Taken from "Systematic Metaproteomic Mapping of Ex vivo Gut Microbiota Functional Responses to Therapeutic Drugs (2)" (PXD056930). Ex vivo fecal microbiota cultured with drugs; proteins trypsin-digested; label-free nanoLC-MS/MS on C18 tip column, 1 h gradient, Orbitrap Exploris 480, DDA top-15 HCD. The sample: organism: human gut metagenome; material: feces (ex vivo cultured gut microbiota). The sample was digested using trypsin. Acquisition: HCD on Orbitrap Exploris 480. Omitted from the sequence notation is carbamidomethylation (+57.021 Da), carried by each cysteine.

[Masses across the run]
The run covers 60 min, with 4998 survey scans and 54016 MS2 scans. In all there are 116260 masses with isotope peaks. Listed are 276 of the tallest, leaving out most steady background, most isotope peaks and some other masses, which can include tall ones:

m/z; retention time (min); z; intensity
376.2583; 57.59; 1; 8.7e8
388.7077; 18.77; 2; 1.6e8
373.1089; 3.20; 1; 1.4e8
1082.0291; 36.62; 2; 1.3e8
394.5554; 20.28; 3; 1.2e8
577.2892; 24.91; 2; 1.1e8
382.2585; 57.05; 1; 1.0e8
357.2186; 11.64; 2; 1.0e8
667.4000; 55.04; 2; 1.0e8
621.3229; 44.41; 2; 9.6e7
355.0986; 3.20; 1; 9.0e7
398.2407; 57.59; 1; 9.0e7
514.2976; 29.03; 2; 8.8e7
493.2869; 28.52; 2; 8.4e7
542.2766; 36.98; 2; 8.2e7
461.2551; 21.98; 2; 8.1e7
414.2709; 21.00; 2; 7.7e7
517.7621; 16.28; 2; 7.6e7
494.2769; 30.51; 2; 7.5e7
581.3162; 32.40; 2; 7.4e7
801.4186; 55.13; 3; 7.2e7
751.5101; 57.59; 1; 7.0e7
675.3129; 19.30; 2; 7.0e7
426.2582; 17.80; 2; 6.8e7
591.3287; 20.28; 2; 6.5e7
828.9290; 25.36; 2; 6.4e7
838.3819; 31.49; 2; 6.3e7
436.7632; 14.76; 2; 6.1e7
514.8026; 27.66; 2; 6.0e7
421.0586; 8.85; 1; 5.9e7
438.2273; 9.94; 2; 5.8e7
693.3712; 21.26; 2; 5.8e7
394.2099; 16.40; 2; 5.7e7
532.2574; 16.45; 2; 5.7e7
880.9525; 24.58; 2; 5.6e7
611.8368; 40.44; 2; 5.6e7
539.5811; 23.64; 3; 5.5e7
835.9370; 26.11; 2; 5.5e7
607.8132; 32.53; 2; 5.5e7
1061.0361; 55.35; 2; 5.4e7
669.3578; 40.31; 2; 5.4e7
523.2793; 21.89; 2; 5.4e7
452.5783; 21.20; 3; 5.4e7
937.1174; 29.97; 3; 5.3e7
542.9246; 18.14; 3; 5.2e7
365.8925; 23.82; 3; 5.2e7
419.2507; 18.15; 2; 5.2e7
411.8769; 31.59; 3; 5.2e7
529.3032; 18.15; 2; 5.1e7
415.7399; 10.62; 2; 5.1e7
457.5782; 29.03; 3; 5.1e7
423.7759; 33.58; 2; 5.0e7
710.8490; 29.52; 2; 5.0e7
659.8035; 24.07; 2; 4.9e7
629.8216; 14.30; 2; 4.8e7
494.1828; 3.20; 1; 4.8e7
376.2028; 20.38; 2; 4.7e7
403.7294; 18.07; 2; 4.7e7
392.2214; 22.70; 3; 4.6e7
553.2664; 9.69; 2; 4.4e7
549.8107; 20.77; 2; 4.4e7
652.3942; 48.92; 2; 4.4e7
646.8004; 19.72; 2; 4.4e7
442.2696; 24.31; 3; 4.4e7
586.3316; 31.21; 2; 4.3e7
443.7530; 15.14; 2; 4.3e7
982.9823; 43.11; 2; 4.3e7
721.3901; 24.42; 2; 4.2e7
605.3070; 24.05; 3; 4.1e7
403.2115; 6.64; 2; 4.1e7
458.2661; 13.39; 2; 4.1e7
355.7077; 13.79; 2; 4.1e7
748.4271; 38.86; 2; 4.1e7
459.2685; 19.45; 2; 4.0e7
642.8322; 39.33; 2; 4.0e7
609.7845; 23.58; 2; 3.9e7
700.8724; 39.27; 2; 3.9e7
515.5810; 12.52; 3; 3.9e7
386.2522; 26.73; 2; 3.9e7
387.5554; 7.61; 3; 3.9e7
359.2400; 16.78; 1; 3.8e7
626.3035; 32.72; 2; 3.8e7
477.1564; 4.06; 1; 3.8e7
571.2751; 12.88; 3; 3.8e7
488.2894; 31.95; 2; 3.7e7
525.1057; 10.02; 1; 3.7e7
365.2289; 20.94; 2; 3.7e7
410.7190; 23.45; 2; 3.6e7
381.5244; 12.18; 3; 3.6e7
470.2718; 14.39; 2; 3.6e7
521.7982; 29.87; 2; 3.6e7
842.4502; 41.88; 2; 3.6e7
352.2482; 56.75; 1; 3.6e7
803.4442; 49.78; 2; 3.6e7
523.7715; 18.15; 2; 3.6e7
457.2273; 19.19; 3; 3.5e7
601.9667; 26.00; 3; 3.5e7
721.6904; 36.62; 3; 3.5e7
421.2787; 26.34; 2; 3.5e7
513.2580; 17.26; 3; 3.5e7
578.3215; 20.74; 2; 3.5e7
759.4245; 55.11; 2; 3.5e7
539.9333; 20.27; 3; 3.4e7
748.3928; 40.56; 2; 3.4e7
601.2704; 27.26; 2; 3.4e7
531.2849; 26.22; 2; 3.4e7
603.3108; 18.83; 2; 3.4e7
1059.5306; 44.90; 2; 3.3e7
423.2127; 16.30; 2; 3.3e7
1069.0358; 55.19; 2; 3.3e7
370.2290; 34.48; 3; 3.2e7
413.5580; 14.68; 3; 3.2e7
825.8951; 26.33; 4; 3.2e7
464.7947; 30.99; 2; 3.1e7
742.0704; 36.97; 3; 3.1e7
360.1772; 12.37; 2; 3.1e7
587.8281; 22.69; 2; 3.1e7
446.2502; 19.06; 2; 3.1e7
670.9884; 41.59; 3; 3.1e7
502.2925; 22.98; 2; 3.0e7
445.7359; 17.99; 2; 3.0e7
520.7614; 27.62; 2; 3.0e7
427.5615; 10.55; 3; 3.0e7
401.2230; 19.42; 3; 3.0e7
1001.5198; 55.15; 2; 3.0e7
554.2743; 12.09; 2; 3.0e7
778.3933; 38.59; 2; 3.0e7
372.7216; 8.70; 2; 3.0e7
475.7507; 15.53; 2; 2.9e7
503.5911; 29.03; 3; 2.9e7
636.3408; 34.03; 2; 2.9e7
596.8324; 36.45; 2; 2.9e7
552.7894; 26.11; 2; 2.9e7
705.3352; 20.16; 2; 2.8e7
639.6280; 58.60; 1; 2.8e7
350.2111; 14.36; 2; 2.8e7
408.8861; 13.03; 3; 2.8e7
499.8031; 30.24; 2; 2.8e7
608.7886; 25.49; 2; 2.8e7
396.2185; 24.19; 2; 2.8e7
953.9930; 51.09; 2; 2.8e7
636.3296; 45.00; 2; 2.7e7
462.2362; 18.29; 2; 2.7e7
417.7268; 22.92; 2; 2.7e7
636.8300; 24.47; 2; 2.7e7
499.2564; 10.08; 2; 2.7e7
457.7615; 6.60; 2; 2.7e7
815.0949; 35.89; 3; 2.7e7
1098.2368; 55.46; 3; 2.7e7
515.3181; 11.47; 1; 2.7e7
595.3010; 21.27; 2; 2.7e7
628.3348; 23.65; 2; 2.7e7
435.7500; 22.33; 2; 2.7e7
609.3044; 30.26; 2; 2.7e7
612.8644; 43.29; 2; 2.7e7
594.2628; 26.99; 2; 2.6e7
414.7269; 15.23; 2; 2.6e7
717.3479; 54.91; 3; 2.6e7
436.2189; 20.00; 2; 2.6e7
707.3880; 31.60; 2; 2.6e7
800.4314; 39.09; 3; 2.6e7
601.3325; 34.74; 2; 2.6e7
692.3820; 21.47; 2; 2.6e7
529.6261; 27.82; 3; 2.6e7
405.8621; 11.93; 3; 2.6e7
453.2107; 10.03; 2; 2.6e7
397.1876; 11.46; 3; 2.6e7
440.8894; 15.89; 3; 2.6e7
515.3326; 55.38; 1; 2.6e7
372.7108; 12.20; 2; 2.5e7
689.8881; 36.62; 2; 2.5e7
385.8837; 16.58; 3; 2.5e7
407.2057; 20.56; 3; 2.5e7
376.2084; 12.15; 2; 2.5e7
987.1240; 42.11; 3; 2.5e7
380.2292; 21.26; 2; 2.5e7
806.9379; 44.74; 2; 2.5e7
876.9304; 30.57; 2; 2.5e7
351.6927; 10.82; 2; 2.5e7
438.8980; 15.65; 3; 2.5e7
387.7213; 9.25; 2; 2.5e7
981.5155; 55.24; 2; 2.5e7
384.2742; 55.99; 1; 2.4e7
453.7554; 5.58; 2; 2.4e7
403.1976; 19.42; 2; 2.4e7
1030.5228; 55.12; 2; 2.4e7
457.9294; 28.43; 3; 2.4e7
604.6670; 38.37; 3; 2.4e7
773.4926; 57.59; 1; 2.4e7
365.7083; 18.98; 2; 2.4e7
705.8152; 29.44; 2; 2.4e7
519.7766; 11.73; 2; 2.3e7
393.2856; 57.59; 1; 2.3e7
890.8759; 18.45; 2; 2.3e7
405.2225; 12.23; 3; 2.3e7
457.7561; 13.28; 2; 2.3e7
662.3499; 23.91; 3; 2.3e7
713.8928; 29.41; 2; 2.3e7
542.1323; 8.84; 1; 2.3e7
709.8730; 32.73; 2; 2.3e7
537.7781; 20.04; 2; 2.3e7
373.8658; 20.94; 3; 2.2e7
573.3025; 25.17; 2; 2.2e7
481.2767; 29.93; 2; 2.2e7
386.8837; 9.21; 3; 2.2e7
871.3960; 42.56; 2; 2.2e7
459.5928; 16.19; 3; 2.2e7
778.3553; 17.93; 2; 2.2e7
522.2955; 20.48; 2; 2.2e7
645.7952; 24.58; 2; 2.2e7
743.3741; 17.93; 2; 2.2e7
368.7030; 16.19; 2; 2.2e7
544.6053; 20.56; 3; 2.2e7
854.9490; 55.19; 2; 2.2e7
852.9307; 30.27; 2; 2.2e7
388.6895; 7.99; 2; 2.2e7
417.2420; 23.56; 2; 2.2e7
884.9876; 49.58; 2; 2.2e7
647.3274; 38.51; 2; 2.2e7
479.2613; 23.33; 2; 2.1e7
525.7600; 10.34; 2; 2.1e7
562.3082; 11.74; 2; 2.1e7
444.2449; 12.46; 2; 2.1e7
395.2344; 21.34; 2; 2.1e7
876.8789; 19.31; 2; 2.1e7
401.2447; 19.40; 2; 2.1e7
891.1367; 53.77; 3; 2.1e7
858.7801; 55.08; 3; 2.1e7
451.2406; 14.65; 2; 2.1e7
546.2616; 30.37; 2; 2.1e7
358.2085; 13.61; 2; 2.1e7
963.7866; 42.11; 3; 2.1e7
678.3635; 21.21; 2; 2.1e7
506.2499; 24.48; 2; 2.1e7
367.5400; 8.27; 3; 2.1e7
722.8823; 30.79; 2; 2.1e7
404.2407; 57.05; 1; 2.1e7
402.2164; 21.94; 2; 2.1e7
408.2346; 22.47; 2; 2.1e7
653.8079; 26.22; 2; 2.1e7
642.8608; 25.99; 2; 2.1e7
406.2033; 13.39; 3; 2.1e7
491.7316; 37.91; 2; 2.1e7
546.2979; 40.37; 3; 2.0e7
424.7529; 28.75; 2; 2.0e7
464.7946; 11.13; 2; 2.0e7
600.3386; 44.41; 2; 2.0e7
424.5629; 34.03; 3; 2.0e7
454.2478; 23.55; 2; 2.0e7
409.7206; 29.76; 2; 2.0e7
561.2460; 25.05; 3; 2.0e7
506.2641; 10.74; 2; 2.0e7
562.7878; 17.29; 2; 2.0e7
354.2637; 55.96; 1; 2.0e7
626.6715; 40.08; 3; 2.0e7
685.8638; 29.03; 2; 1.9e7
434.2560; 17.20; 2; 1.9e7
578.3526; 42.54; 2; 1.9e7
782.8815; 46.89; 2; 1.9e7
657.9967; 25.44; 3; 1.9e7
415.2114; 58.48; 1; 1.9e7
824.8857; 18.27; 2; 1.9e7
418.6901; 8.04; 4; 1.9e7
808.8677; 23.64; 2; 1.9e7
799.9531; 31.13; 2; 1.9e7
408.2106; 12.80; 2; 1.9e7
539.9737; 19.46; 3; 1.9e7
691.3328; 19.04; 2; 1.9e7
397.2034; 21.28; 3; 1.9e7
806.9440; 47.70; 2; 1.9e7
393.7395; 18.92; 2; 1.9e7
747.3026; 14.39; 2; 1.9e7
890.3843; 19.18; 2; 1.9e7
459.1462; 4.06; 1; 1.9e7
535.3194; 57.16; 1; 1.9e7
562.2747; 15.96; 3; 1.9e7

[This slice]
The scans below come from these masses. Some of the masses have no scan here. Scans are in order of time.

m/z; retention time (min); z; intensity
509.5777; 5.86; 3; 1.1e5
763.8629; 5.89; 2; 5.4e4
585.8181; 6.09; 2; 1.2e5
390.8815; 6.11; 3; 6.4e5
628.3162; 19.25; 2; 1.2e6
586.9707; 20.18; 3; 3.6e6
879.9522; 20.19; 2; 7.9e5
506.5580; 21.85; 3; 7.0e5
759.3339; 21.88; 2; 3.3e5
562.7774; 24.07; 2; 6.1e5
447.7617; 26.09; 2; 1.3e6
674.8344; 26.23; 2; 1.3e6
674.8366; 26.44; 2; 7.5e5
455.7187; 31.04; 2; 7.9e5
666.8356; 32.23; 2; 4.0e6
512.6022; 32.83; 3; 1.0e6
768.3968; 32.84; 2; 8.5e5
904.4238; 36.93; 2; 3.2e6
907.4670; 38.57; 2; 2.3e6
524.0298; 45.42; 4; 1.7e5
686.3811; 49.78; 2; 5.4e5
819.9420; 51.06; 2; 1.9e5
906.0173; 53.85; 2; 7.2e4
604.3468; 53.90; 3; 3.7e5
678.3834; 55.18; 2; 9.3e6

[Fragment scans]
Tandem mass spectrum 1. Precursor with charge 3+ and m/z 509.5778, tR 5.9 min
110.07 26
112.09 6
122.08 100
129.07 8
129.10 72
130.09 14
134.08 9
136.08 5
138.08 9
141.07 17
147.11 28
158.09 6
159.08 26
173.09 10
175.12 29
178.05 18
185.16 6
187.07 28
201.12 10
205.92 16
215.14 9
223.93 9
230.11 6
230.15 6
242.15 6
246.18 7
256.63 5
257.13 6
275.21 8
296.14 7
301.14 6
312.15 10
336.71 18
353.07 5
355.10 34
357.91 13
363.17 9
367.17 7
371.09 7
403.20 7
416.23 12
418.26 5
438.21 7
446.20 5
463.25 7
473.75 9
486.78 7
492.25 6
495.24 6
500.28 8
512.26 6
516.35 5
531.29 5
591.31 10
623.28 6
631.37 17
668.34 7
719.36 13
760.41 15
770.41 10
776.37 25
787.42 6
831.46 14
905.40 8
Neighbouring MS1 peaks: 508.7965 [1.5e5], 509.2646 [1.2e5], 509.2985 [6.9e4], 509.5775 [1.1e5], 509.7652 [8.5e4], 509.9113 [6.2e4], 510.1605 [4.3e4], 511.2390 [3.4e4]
Labelled peaks:
y1 147.11
y2 246.18
y4 418.26
y7 719.36
y8 776.37
b2 159.08
b3 296.14
b4 367.17
b5 438.21
b6 495.24
b7 623.28
b7++ 312.15
y1-H2O 129.10
y1-NH3 130.09
y4-NH3++ 201.12
b2-H2O 141.07
immonium H 110.07
Putative peptide: ASHAAGQQGGDETAVK (confidence 0.99)

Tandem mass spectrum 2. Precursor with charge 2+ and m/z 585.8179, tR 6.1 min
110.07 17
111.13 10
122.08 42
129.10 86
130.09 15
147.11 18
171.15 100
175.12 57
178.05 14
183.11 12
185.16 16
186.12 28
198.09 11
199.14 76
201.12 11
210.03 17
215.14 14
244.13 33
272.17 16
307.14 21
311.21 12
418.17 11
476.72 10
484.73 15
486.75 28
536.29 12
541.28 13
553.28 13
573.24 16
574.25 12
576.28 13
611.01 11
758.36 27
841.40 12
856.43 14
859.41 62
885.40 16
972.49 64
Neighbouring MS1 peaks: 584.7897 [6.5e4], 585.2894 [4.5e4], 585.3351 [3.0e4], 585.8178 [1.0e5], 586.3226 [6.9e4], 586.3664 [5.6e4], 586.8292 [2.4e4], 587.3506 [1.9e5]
Labelled peaks:
y1 147.11
y2 307.14
y4 573.24
y6 758.36
y7 859.41
y8 972.49
y8++ 486.75
y9++ 536.29
b2 199.14
y1-H2O 129.10
y1-NH3 130.09
y3-H2O 418.17
y7-H2O 841.40
a2 171.15
int GK 186.12
int IT 215.14
immonium H 110.07
Putative peptide: VVITGKHECK (confidence 0.99)

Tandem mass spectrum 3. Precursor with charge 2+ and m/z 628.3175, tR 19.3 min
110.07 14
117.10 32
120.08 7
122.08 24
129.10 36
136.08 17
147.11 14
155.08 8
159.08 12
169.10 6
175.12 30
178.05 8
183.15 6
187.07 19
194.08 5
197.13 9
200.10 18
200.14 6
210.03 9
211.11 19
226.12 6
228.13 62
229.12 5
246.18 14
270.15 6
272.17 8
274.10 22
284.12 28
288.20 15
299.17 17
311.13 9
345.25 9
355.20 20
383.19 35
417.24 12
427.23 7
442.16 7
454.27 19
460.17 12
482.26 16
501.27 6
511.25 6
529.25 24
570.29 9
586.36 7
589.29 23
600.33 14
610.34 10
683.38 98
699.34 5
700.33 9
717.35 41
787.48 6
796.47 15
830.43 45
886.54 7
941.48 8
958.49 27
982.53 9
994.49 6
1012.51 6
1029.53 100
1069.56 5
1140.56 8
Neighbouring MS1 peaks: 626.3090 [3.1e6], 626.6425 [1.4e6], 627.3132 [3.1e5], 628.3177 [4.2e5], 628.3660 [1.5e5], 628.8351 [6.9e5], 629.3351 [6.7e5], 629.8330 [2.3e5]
Labelled peaks:
y1 175.12
y2 272.17
y6 683.38
y7 796.47
y9 982.53
y10 1069.56
b2 187.07
b3 274.10
b5 460.17
b5-H2O 442.16
a2 159.08
Putative peptide: DASGEIPVSQPR (confidence 0.99)

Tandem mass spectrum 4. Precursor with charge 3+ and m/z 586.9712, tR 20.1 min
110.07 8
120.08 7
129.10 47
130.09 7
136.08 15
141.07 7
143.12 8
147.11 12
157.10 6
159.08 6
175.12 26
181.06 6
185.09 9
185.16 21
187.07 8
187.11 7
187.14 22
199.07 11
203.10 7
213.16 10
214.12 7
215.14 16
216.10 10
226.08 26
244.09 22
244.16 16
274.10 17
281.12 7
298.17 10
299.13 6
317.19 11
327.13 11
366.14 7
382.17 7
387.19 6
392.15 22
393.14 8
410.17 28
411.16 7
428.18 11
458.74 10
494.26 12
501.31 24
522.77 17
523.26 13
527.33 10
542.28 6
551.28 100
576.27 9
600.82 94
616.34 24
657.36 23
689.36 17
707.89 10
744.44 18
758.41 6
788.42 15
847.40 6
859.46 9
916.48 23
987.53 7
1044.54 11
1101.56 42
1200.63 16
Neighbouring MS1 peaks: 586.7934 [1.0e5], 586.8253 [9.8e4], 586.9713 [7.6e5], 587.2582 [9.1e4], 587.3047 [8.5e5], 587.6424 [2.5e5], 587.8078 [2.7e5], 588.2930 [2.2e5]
Labelled peaks:
y1 175.12
y3 317.19
y5 501.31
y6 616.34
y7 744.44
y8 859.46
y9 916.48
y9++ 458.74
y10 987.53
y10++ 494.26
y11 1044.54
y11++ 522.77
y12 1101.56
y12++ 551.28
y13 1200.63
y13++ 600.82
y14++ 657.36
y15++ 707.89
y16++ 758.41
b2 244.09
y12-H2O++ 542.28
b2-H2O 226.08
b3-H2O 327.13
b4-H2O 428.18
a2 216.10
int VG-CO 129.10
int VG 157.10
int DA-CO 159.08
int TT-H2O 185.09
int IV-CO 185.16
int DA 187.07
int TI-CO 187.14
int TT 203.10
int IV 213.16
int VGG 214.12
int TI 215.14
Putative peptide: ENTTIVGGAGDKDAIAAR (confidence 0.99)

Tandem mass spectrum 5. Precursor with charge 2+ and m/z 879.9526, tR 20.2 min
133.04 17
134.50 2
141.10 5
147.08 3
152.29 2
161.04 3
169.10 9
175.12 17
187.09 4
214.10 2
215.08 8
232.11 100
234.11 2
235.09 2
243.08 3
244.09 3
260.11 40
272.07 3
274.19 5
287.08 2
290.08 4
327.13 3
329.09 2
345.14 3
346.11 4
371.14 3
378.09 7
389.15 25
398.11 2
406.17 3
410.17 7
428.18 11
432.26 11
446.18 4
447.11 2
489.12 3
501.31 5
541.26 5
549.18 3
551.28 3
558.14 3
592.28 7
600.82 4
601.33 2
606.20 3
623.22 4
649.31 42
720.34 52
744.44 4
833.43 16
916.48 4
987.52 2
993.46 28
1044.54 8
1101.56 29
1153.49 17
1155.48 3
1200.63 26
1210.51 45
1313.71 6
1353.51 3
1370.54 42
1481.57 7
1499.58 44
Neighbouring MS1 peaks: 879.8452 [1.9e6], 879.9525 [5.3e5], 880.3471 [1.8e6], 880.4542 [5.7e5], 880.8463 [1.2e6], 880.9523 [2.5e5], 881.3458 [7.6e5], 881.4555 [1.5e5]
Same neutral mass as scan 4, in a different charge state and at about the same time. The peaks in common include scan 4's y7, y9, y10, y11, y12, y12++, y13 and y13++.
Labelled peaks:
y1 175.12
y5 501.31
y7 744.44
y9 916.48
y10 987.52
y11 1044.54
y12 1101.56
y12++ 551.28
y13 1200.63
y13++ 600.82
y14 1313.71
b2 244.09
b3 345.14
b4 446.18
b3-H2O 327.13
b4-H2O 428.18
b5-H2O 541.26
Putative peptide: ENTTIVGGAGDKDAIAAR (confidence 0.99)
Probable co-eluting peptide: CVECGCCIAGCGTVR, 2+, precursor 879.84. Ions: b2 260.11, y2 274.19, b3 389.15, y4 432.26, b4 549.18, y5 592.28, b5 606.20, y6 649.31, y7 720.34, y8 833.43, y9 993.46, y10 1153.49, y11 1210.51, y12 1370.54, y13 1499.58

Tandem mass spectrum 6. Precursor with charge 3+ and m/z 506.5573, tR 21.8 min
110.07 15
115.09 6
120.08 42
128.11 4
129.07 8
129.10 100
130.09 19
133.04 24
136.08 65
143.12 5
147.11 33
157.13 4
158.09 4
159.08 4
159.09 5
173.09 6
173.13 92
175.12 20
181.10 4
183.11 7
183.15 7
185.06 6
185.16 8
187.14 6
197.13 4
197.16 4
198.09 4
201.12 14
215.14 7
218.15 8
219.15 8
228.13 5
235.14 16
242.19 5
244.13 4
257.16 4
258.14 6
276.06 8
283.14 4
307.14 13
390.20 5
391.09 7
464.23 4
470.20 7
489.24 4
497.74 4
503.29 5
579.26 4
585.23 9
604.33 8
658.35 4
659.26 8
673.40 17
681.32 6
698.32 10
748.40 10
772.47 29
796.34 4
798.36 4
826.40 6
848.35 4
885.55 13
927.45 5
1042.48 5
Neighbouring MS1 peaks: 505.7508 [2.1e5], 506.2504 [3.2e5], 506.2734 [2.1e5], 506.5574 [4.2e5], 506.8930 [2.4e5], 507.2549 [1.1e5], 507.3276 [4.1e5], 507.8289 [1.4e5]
Labelled peaks:
y1 147.11
y2 307.14
y3 470.20
y4 585.23
y5 698.32
y6 826.40
y7 927.45
y7++ 464.23
y8 1042.48
y9++ 579.26
y10++ 659.26
b2 201.12
y1-H2O 129.10
y1-NH3 130.09
b2-H2O 183.11
a2 173.13
int CDD 391.09
immonium C(cam) 133.04
immonium Y 136.08
Putative peptide: SLCDDTKLDYCK (confidence 0.99)

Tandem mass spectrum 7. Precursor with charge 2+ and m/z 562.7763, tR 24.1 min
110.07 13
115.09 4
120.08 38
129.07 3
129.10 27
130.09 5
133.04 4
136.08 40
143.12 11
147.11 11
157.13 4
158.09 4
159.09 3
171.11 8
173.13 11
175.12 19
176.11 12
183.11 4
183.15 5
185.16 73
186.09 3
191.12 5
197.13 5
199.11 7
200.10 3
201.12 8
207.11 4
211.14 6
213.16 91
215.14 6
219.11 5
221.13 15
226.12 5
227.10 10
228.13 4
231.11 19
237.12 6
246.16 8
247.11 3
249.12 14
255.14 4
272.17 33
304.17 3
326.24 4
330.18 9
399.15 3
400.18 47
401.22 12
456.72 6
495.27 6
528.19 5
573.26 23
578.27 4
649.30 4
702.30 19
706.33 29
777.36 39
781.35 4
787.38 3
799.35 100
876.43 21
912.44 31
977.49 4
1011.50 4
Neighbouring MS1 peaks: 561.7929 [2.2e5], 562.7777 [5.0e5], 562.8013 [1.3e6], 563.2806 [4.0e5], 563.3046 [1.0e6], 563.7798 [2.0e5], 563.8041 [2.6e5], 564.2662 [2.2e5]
Labelled peaks:
y1 175.12
y2 246.16
y5 578.27
y6 649.30
y7 706.33
y8 777.36
y9 876.43
y10 977.49
b2 249.12
y1-NH3 158.09
b2-H2O 231.11
b3-H2O 330.18
b4-H2O 401.22
a2 221.13
int AGA 200.10
int VAG 228.13
immonium F 120.08
Putative peptide: FTVAGANMSAR (confidence 0.99)

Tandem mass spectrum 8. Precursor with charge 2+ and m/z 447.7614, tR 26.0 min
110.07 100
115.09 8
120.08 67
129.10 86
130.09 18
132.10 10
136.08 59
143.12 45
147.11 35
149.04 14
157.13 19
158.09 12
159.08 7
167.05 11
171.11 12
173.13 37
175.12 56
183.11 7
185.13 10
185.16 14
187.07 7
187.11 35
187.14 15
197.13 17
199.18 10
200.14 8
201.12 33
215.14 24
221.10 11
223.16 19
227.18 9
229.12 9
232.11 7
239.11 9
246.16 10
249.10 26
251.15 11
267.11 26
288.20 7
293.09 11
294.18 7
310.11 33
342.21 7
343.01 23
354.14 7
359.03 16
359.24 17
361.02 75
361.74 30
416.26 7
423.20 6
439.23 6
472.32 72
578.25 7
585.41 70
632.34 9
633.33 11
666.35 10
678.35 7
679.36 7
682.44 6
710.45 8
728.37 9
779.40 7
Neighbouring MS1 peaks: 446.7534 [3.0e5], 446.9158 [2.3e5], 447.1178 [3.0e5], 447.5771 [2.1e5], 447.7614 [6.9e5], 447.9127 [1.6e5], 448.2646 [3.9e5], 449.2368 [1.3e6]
Labelled peaks:
y1 175.12
y2 288.20
y3 359.24
y4 472.32
y5 585.41
y6++ 361.74
b3 310.11
b4 423.20
y1-NH3 158.09
y3-NH3 342.21
immonium H 110.07
Putative peptide: DGHLLALR (confidence 0.70); alternatively another sequence or form (confidence 0.30)

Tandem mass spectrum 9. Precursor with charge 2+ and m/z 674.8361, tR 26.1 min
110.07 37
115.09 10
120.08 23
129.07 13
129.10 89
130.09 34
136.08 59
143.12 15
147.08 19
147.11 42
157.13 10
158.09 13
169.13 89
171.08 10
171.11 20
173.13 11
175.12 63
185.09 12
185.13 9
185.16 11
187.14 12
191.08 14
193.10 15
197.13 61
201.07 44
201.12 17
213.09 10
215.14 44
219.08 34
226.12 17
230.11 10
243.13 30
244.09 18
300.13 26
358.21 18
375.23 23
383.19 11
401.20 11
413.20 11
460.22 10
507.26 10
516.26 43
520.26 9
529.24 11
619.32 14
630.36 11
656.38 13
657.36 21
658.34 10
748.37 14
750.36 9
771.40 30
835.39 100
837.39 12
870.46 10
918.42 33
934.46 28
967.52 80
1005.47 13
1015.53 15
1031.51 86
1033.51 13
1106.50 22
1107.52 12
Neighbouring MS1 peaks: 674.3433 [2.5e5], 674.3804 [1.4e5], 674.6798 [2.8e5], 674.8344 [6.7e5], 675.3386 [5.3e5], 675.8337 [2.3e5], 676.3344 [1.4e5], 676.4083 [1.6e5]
Labelled peaks:
y1 175.12
y4 520.26
y5 619.32
y6 748.37
y7 835.39
y8 934.46
y9 1031.51
y9++ 516.26
b2 219.08
y1-NH3 158.09
y7-CH4SO 771.40
y8-CH4SO 870.46
y9-CH4SO 967.52
y9-H2O++ 507.26
b2-H2O 201.07
b3-H2O 300.13
a2 191.08
Putative peptide: MSVPVSEVM[Oxidation]TPR (confidence 0.99)

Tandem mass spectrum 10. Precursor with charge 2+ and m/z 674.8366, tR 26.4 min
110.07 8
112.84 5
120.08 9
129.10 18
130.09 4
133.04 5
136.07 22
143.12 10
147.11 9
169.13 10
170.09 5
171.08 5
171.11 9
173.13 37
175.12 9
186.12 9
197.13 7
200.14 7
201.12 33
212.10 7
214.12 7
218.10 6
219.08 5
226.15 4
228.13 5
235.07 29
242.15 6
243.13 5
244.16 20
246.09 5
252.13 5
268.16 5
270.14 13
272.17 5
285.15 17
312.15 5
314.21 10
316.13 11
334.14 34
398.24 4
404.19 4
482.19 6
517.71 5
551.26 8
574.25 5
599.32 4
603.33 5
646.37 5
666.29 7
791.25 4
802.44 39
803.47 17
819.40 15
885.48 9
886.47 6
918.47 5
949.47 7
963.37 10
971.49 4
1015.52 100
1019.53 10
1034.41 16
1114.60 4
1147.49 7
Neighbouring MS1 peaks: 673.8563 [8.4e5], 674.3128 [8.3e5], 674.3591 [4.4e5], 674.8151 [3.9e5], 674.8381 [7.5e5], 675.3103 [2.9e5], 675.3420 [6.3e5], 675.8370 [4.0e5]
Labelled peaks:
y1 175.12
y2 272.17
y5 603.33
y7 819.40
y8 918.47
y9 1015.52
y10 1114.60
b2 235.07
b3 334.14
b2-CH4SO 171.08
b3-CH4SO 270.14
b3-H2O 316.13
Putative peptide: M[Oxidation]SVPVSEVMTPR (confidence 0.99)

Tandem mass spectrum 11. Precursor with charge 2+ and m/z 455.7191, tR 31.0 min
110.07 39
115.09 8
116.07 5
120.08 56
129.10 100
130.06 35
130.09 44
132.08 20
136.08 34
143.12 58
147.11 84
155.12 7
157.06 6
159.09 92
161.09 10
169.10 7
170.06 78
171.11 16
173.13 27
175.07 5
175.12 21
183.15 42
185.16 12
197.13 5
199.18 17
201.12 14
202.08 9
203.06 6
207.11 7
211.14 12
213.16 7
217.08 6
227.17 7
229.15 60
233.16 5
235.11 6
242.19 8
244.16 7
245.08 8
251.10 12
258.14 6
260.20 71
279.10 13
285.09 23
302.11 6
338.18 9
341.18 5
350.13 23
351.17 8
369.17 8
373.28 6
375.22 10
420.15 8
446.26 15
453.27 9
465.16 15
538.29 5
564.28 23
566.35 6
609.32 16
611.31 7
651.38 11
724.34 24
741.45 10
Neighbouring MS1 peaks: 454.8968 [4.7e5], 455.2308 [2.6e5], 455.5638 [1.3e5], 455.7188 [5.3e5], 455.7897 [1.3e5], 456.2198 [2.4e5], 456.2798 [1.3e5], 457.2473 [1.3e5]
Labelled peaks:
y1 147.11
y2 260.20
y3 375.22
y4 446.26
y5 609.32
y6 724.34
b2 302.11
y1-H2O 129.10
y1-NH3 130.09
y2-H2O 242.19
int DYA 350.13
int DYAD 465.16
immonium Y 136.08
immonium W 159.09
Putative peptide: WDYADLK (confidence 0.99)

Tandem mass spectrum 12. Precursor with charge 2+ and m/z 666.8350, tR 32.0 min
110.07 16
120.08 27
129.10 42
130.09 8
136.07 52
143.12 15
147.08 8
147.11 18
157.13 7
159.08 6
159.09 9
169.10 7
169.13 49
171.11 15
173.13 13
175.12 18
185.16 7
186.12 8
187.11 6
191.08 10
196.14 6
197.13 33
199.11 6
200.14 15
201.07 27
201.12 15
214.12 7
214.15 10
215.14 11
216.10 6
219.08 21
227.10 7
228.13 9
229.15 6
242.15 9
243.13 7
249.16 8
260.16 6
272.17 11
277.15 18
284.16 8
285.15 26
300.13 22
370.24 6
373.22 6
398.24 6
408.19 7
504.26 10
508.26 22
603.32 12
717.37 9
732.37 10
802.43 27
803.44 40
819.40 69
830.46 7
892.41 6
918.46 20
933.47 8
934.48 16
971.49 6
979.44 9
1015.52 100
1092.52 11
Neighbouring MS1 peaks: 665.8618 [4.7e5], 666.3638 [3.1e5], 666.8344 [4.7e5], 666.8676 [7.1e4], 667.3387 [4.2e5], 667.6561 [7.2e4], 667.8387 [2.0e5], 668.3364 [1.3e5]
Compared with scan 9, this peptide measures about 16.00 Da lighter. The peaks in common include scan 9's b2 and y1. Moved by the same mass: scan 9's y4 to 504.26, y5 to 603.32, y6 to 732.37, y7 to 819.40, y8 to 918.46.
Labelled peaks:
y1 175.12
y2 272.17
y3 373.22
y4 504.26
y5 603.32
y6 732.37
y7 819.40
y8 918.46
y9 1015.52
y9++ 508.26
b2 219.08
b2-H2O 201.07
b3-H2O 300.13
a2 191.08
int SVP 284.16
Putative peptide: MSVPVSEVMTPR (confidence 0.99)

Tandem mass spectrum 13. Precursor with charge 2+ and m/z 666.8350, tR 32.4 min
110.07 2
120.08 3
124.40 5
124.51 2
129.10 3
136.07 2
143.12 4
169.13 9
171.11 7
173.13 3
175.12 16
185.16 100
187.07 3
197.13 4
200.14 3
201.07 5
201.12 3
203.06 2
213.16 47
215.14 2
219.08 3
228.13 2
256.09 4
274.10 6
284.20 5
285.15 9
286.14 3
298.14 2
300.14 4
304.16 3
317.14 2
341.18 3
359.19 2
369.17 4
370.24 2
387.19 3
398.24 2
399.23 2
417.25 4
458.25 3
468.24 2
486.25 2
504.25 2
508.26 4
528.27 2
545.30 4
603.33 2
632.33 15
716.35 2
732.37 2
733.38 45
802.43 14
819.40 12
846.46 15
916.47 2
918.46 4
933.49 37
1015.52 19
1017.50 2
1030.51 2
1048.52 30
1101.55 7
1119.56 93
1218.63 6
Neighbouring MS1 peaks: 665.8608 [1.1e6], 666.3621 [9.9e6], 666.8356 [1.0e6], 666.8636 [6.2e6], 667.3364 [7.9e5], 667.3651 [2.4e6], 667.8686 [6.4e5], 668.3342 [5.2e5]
The same precursor as scan 12 and at about the same time. Recurring here: that scan's y1, y4, y5, y6, y7, y8, y9 and y9++.
Labelled peaks:
y1 175.12
y4 504.25
y5 603.33
y6 732.37
y7 819.40
y8 918.46
y9 1015.52
y9++ 508.26
b2 219.08
y4-H2O 486.25
b2-H2O 201.07
b3-H2O 300.14
Putative peptide: MSVPVSEVMTPR (confidence 0.90)
Probable co-eluting peptide: LVADSITSQLER, 2+, precursor 666.36. Ions: b2 213.16, b3 284.20, y2 304.16, y4 545.30, y5 632.33, y6 733.38, y7 846.46, y8 933.49, y9 1048.52, y10 1119.56, y11 1218.63

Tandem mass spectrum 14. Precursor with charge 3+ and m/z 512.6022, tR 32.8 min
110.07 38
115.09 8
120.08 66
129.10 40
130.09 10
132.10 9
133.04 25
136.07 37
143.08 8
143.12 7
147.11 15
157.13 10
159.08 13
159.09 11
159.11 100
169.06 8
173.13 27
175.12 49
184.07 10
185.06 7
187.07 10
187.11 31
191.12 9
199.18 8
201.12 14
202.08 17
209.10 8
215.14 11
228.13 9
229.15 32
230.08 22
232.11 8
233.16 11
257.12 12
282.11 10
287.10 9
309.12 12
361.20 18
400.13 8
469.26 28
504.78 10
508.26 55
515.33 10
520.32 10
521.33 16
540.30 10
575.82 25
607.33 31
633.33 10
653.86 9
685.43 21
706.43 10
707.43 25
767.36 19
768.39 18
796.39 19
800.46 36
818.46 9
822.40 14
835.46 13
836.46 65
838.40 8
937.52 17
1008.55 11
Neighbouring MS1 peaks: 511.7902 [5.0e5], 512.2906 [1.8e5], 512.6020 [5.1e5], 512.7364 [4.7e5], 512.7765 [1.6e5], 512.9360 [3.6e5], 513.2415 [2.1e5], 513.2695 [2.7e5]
Labelled peaks:
y1 175.12
y4 515.33
y6 685.43
y7 800.46
y8 937.52
y8++ 469.26
y9 1008.55
y9++ 504.78
y10++ 540.30
y11++ 575.82
y13++ 653.86
b2 230.08
b3 287.10
a2 202.08
int GVA 228.13
immonium H 110.07
Putative peptide: NDGVAAAHDAVNLLR (confidence 0.99)

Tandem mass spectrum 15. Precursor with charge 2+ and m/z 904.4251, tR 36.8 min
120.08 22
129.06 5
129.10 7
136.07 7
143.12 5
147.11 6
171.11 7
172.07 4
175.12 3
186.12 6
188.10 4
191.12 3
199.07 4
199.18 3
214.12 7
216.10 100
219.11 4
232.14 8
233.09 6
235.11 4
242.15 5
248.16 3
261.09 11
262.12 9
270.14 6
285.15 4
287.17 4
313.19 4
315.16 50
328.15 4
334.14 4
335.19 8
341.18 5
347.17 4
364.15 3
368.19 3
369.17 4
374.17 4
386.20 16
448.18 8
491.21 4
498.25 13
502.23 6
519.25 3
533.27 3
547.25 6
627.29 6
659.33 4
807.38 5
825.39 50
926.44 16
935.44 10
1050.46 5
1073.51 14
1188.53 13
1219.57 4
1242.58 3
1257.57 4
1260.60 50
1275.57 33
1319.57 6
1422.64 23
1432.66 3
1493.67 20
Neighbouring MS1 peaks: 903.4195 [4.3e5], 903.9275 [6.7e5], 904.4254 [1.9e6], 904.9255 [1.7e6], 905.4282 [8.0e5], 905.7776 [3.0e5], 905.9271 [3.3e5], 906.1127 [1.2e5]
Labelled peaks:
y1 147.11
y2 248.16
y3 335.19
y4 498.25
y5 627.29
y7 825.39
y8 926.44
y9 1073.51
y10 1188.53
y11 1275.57
y12 1422.64
y13 1493.67
b2 216.10
b3 315.16
b4 386.20
b5 533.27
y1-H2O 129.10
y7-H2O 807.38
b2-NH3 199.07
b4-H2O 368.19
b4-NH3 369.17
a2 188.10
a3 287.17
int VA-CO 143.12
int VA 171.11
int NV-CO 186.12
int AF-CO 191.12
int NV 214.12
int AF 219.11
int FS 235.11
int NVA 285.15
int PTE 328.15
int DFT 364.15
int PTEY 491.21
immonium F 120.08
immonium Y 136.07
Putative peptide: TNVAFSDFTPTEYSTK (confidence 0.99)

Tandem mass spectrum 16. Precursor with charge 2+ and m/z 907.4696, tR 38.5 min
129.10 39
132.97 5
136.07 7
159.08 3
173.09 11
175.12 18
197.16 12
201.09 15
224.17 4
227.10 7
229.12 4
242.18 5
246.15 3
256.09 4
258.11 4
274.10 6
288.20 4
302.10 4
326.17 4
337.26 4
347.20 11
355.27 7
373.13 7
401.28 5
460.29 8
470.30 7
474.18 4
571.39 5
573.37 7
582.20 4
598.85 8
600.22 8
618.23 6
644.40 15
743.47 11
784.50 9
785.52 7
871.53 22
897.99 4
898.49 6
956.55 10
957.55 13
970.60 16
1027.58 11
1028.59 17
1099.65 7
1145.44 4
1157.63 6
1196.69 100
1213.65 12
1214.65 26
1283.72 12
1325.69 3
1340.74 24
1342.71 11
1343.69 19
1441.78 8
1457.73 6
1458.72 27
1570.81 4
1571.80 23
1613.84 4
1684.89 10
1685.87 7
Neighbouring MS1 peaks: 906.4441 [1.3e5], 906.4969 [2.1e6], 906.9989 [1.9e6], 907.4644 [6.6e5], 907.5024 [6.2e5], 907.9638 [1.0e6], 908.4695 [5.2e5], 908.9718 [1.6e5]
Labelled peaks:
y1 175.12
y2 246.15
y3 347.20
y4 460.29
y5 573.37
y6 644.40
y7 743.47
y8 871.53
y9 970.60
y10 1099.65
y11 1196.69
y11++ 598.85
y12 1283.72
y13 1340.74
y14 1441.78
y16 1613.84
b2 201.09
b3 258.11
b4 373.13
b5 474.18
b7 618.23
b7-H2O 600.22
a2 173.09
int TG 159.08
int PE 227.10
int EV 229.12
int GDT-H2O 256.09
int GDT 274.10
int EGD 302.10
int PEV 326.17
Putative peptide: AEGDTGSPEVQVALLTAR (confidence 0.99)
Probable co-eluting peptide: KLLDQGEAGDNVGLLLR, 2+, precursor 906.01. Ions: b2 242.18, y2 288.20, b3 355.27, y3 401.28, b4 470.30, y5 571.39, y7 784.50, y9 956.55, y10 1027.58, y12 1213.65

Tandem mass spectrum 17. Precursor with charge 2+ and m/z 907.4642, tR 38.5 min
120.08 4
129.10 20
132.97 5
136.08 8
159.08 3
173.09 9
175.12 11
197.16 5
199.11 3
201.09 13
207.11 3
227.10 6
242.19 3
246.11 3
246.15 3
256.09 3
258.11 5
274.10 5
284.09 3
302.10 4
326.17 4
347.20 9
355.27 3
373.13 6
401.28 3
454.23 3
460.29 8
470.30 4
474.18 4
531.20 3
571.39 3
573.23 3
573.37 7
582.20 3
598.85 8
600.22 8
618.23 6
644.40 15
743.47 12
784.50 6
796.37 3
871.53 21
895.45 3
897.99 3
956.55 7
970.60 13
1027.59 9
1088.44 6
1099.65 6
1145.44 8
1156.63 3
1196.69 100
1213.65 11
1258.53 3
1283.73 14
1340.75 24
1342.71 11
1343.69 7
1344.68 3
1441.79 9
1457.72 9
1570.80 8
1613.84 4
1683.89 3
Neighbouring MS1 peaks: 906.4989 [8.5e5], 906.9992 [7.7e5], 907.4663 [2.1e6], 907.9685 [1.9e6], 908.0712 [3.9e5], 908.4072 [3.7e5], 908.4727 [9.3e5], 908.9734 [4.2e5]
The same precursor as scan 16 and at about the same time. Recurring here: scan 16's y9, y10, y11, y11++, y12, y13, y14 and y16.
Labelled peaks:
y1 175.12
y2 246.15
y3 347.20
y4 460.29
y5 573.37
y6 644.40
y7 743.47
y8 871.53
y9 970.60
y10 1099.65
y11 1196.69
y11++ 598.85
y12 1283.73
y13 1340.75
y14 1441.79
y16 1613.84
b2 201.09
b3 258.11
b4 373.13
b5 474.18
b6 531.20
b7 618.23
b7-H2O 600.22
a2 173.09
int TG 159.08
int PE-CO 199.11
int PE 227.10
int TGS 246.11
int GDT-H2O 256.09
int GDT 274.10
int EGD-H2O 284.09
int EGD 302.10
int PEV 326.17
int PEVQ 454.23
Putative peptide: AEGDTGSPEVQVALLTAR (confidence 0.99)
Probable co-eluting peptide: KLLDQGEAGDNVGLLLR, 2+, precursor 906.01. Ions: b2 242.19, b3 355.27, y3 401.28, b4 470.30, y5 571.39, y7 784.50, y9 956.55, y10 1027.59, y11 1156.63, y12 1213.65

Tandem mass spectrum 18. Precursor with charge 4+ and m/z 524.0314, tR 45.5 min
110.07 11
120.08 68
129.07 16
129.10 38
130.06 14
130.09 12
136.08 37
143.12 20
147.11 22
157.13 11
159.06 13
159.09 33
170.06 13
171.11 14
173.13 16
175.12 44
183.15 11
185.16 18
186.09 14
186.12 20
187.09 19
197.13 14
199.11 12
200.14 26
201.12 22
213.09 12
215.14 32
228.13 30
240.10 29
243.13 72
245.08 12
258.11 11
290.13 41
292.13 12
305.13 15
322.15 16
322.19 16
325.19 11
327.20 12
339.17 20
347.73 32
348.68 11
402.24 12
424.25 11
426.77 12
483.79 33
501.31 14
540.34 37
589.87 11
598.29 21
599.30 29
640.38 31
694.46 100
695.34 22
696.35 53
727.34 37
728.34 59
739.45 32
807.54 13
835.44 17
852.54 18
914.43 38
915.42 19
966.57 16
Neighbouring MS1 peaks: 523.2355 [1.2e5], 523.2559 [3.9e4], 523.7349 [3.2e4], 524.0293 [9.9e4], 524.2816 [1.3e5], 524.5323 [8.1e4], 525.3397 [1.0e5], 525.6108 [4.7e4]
Labelled peaks:
y1 147.11
y5 640.38
y6 739.45
y7 852.54
y7++ 426.77
y8 966.57
y8++ 483.79
y9++ 540.34
y10++ 589.87
b2 258.11
y1-H2O 129.10
y1-NH3 130.09
y3-NH3++ 200.14
b2-H2O 240.10
b3-H2O 339.17
immonium H 110.07
Putative peptide: EQVEDEANVLNIVSHLRK (confidence 0.90)

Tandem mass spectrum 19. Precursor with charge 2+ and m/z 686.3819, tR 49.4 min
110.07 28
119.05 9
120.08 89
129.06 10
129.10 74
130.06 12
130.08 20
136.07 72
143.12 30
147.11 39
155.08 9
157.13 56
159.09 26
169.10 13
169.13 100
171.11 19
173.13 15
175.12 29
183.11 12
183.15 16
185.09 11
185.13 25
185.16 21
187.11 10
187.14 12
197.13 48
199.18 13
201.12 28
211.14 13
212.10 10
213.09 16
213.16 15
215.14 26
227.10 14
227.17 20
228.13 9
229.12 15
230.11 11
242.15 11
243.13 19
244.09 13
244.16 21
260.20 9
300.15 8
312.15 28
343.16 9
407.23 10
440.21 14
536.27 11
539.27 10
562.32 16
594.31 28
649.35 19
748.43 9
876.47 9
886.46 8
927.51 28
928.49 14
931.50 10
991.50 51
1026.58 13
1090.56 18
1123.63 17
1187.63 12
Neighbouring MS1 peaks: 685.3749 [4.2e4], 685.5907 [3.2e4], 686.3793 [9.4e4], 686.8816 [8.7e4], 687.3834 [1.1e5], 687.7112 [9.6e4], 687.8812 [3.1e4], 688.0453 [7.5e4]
Labelled peaks:
y1 147.11
y2 260.20
y3 407.23
y4 536.27
y5 649.35
y6 748.43
y7 876.47
y8 991.50
y9 1090.56
y10 1187.63
y10++ 594.31
b2 185.13
y1-H2O 129.10
y1-NH3 130.08
y8-CH4SO 927.51
y9-CH4SO 1026.58
y10-CH4SO 1123.63
y10-CH4SO++ 562.32
a2 157.13
int PVD 312.15
int VDQ 343.16
int PVDQ 440.21
int PVDQV 539.27
Putative peptide: ALPVDQVLEM[Oxidation]LK (confidence 0.99)

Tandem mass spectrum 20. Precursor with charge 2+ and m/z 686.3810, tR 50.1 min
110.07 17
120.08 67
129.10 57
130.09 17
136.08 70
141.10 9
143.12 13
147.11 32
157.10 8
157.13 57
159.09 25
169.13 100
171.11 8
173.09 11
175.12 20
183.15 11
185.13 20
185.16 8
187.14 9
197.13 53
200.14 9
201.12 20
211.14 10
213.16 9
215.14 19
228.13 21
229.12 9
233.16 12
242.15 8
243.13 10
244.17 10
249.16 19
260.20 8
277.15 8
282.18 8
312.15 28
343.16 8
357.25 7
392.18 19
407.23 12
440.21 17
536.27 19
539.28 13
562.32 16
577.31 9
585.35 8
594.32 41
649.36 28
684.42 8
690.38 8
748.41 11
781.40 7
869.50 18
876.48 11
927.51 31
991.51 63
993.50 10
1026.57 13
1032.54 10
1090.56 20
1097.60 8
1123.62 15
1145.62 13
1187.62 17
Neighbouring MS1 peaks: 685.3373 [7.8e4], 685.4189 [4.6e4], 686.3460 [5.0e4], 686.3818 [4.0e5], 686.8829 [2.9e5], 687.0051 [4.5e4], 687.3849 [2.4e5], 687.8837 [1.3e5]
Same precursor as scan 19. Recurring here: scan 19's y2, y3, y4, y5, y7, y8, y10 and y10++.
Labelled peaks:
y1 147.11
y2 260.20
y3 407.23
y4 536.27
y5 649.36
y7 876.48
y8 991.51
y10 1187.62
y10++ 594.32
b2 185.13
b3 282.18
y1-H2O 129.10
y1-NH3 130.09
y5-CH4SO 585.35
y8-CH4SO 927.51
y9-CH4SO 1026.57
y10-CH4SO++ 562.32
a2 157.13
int PVD 312.15
int VDQ 343.16
int PVDQ 440.21
int PVDQV 539.28
Putative peptide: ALPVDQVLEM[Oxidation]LK (confidence 0.99)

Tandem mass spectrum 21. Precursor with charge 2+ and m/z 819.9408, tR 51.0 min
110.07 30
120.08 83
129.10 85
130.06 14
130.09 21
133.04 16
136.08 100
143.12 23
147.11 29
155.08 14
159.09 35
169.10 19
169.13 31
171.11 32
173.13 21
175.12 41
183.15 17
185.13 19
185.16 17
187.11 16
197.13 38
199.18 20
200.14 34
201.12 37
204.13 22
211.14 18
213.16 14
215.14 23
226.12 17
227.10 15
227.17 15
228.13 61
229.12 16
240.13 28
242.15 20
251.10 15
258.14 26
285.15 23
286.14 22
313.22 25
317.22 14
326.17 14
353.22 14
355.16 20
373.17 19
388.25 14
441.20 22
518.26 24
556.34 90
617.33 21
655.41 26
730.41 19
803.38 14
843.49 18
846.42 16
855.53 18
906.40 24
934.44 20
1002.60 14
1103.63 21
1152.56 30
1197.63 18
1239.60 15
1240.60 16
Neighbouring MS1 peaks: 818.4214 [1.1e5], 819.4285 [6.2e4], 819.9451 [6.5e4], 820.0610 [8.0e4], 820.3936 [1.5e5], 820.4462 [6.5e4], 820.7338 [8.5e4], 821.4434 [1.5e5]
Labelled peaks:
y1 147.11
y2 204.13
y3 317.22
y4 388.25
y6 556.34
y7 655.41
y9 855.53
y10 1002.60
b3 286.14
b4 373.17
y1-H2O 129.10
y1-NH3 130.09
y2-NH3 187.11
b4-H2O 355.16
a3 258.14
int PAA 240.13
int ALG 242.15
int PAAL 353.22
immonium F 120.08
immonium Y 136.08
Putative peptide: DGISYTFSIVPAALGK (confidence 0.98)

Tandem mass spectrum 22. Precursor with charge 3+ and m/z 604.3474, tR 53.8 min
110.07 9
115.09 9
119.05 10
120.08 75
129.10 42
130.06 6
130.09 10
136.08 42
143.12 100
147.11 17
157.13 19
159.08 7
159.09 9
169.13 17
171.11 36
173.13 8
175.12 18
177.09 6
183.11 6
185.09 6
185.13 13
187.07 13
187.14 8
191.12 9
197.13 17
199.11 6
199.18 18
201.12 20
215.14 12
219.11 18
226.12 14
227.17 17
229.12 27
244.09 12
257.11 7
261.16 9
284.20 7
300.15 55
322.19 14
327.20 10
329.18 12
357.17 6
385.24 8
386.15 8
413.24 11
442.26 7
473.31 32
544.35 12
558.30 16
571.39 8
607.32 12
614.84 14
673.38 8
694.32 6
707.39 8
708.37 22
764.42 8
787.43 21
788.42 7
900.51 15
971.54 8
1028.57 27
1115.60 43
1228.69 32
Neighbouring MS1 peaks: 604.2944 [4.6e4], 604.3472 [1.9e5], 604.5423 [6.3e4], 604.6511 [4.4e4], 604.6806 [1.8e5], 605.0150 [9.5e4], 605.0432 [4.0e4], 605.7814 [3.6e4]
Labelled peaks:
y1 147.11
y4 473.31
y5 544.35
y6 673.38
y7 787.43
y8 900.51
y9 971.54
y10 1028.57
y11 1115.60
y11++ 558.30
y12 1228.69
y12++ 614.84
y15++ 764.42
b2 171.11
b3 284.20
y1-H2O 129.10
y1-NH3 130.09
a2 143.12
int IDA 300.15
int PTK 327.20
int LSGA 329.18
int INE 357.17
int AILS 385.24
int IIDA 413.24
Putative peptide: GIIDAILSGAINEAPTKK (confidence 0.99)

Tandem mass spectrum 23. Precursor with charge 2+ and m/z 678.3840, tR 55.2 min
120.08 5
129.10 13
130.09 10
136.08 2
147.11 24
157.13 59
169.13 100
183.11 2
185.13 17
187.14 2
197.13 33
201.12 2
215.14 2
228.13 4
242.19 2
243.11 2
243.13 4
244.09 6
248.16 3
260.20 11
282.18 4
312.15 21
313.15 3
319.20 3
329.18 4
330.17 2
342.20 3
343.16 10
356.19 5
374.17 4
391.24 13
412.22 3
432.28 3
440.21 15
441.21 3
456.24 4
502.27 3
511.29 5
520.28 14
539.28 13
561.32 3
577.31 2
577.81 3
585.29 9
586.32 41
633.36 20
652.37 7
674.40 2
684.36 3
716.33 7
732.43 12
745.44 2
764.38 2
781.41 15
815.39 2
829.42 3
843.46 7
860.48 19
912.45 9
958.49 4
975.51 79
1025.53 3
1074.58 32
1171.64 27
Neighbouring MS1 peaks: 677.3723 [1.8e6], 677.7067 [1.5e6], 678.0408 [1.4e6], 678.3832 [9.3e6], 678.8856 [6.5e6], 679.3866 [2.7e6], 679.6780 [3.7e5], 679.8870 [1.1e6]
Compared with scan 20, this peptide measures about 15.99 Da lighter. Recurring here: scan 20's b2, b3, y1 and y2. Moved by the same mass: that scan's y3 to 391.24, y4 to 520.28, y5 to 633.36, y7 to 860.48, y8 to 975.51.
Labelled peaks:
y1 147.11
y2 260.20
y3 391.24
y4 520.28
y5 633.36
y6 732.43
y7 860.48
y8 975.51
y9 1074.58
y10 1171.64
y10++ 586.32
b2 185.13
b3 282.18
y1-H2O 129.10
y1-NH3 130.09
y2-H2O 242.19
y4-H2O 502.27
y7-NH3 843.46
y8-NH3 958.49
y10-H2O++ 577.31
a2 157.13
int PV-CO 169.13
int PV 197.13
int LE-CO 215.14
int QV 228.13
int LE 243.13
int DQ 244.09
int PVD 312.15
int VLE 342.20
int VDQ 343.16
int LEM 374.17
int PVDQ 440.21
int DQVL 456.24
int PVDQV 539.28
int PVDQVL 652.37
y10-H2O++ iso1 577.81
Putative peptide: ALPVDQVLEMLK (confidence 0.99)

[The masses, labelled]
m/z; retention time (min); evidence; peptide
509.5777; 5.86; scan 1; ASHAAGQQGGDETAVK
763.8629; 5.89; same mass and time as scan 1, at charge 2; ASHAAGQQGGDETAVK
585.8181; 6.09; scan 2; VVITGKHECK
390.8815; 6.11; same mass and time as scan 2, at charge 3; VVITGKHECK
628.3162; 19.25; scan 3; DASGEIPVSQPR
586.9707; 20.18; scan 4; ENTTIVGGAGDKDAIAAR
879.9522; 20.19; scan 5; ENTTIVGGAGDKDAIAAR
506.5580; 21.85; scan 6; SLCDDTKLDYCK
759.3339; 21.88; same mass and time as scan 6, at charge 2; SLCDDTKLDYCK
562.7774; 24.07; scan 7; FTVAGANMSAR
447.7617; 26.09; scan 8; DGHLLALR (uncertain)
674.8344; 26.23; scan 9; MSVPVSEVM[Oxidation]TPR
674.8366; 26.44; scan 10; M[Oxidation]SVPVSEVMTPR
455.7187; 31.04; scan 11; WDYADLK
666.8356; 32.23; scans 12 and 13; MSVPVSEVMTPR
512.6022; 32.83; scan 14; NDGVAAAHDAVNLLR
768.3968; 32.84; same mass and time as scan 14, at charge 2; NDGVAAAHDAVNLLR
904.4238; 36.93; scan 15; TNVAFSDFTPTEYSTK
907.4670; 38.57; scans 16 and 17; AEGDTGSPEVQVALLTAR
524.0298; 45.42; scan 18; EQVEDEANVLNIVSHLRK
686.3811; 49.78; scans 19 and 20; ALPVDQVLEM[Oxidation]LK
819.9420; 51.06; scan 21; DGISYTFSIVPAALGK
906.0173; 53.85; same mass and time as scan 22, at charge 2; GIIDAILSGAINEAPTKK
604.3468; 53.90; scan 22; GIIDAILSGAINEAPTKK
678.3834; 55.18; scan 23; ALPVDQVLEMLK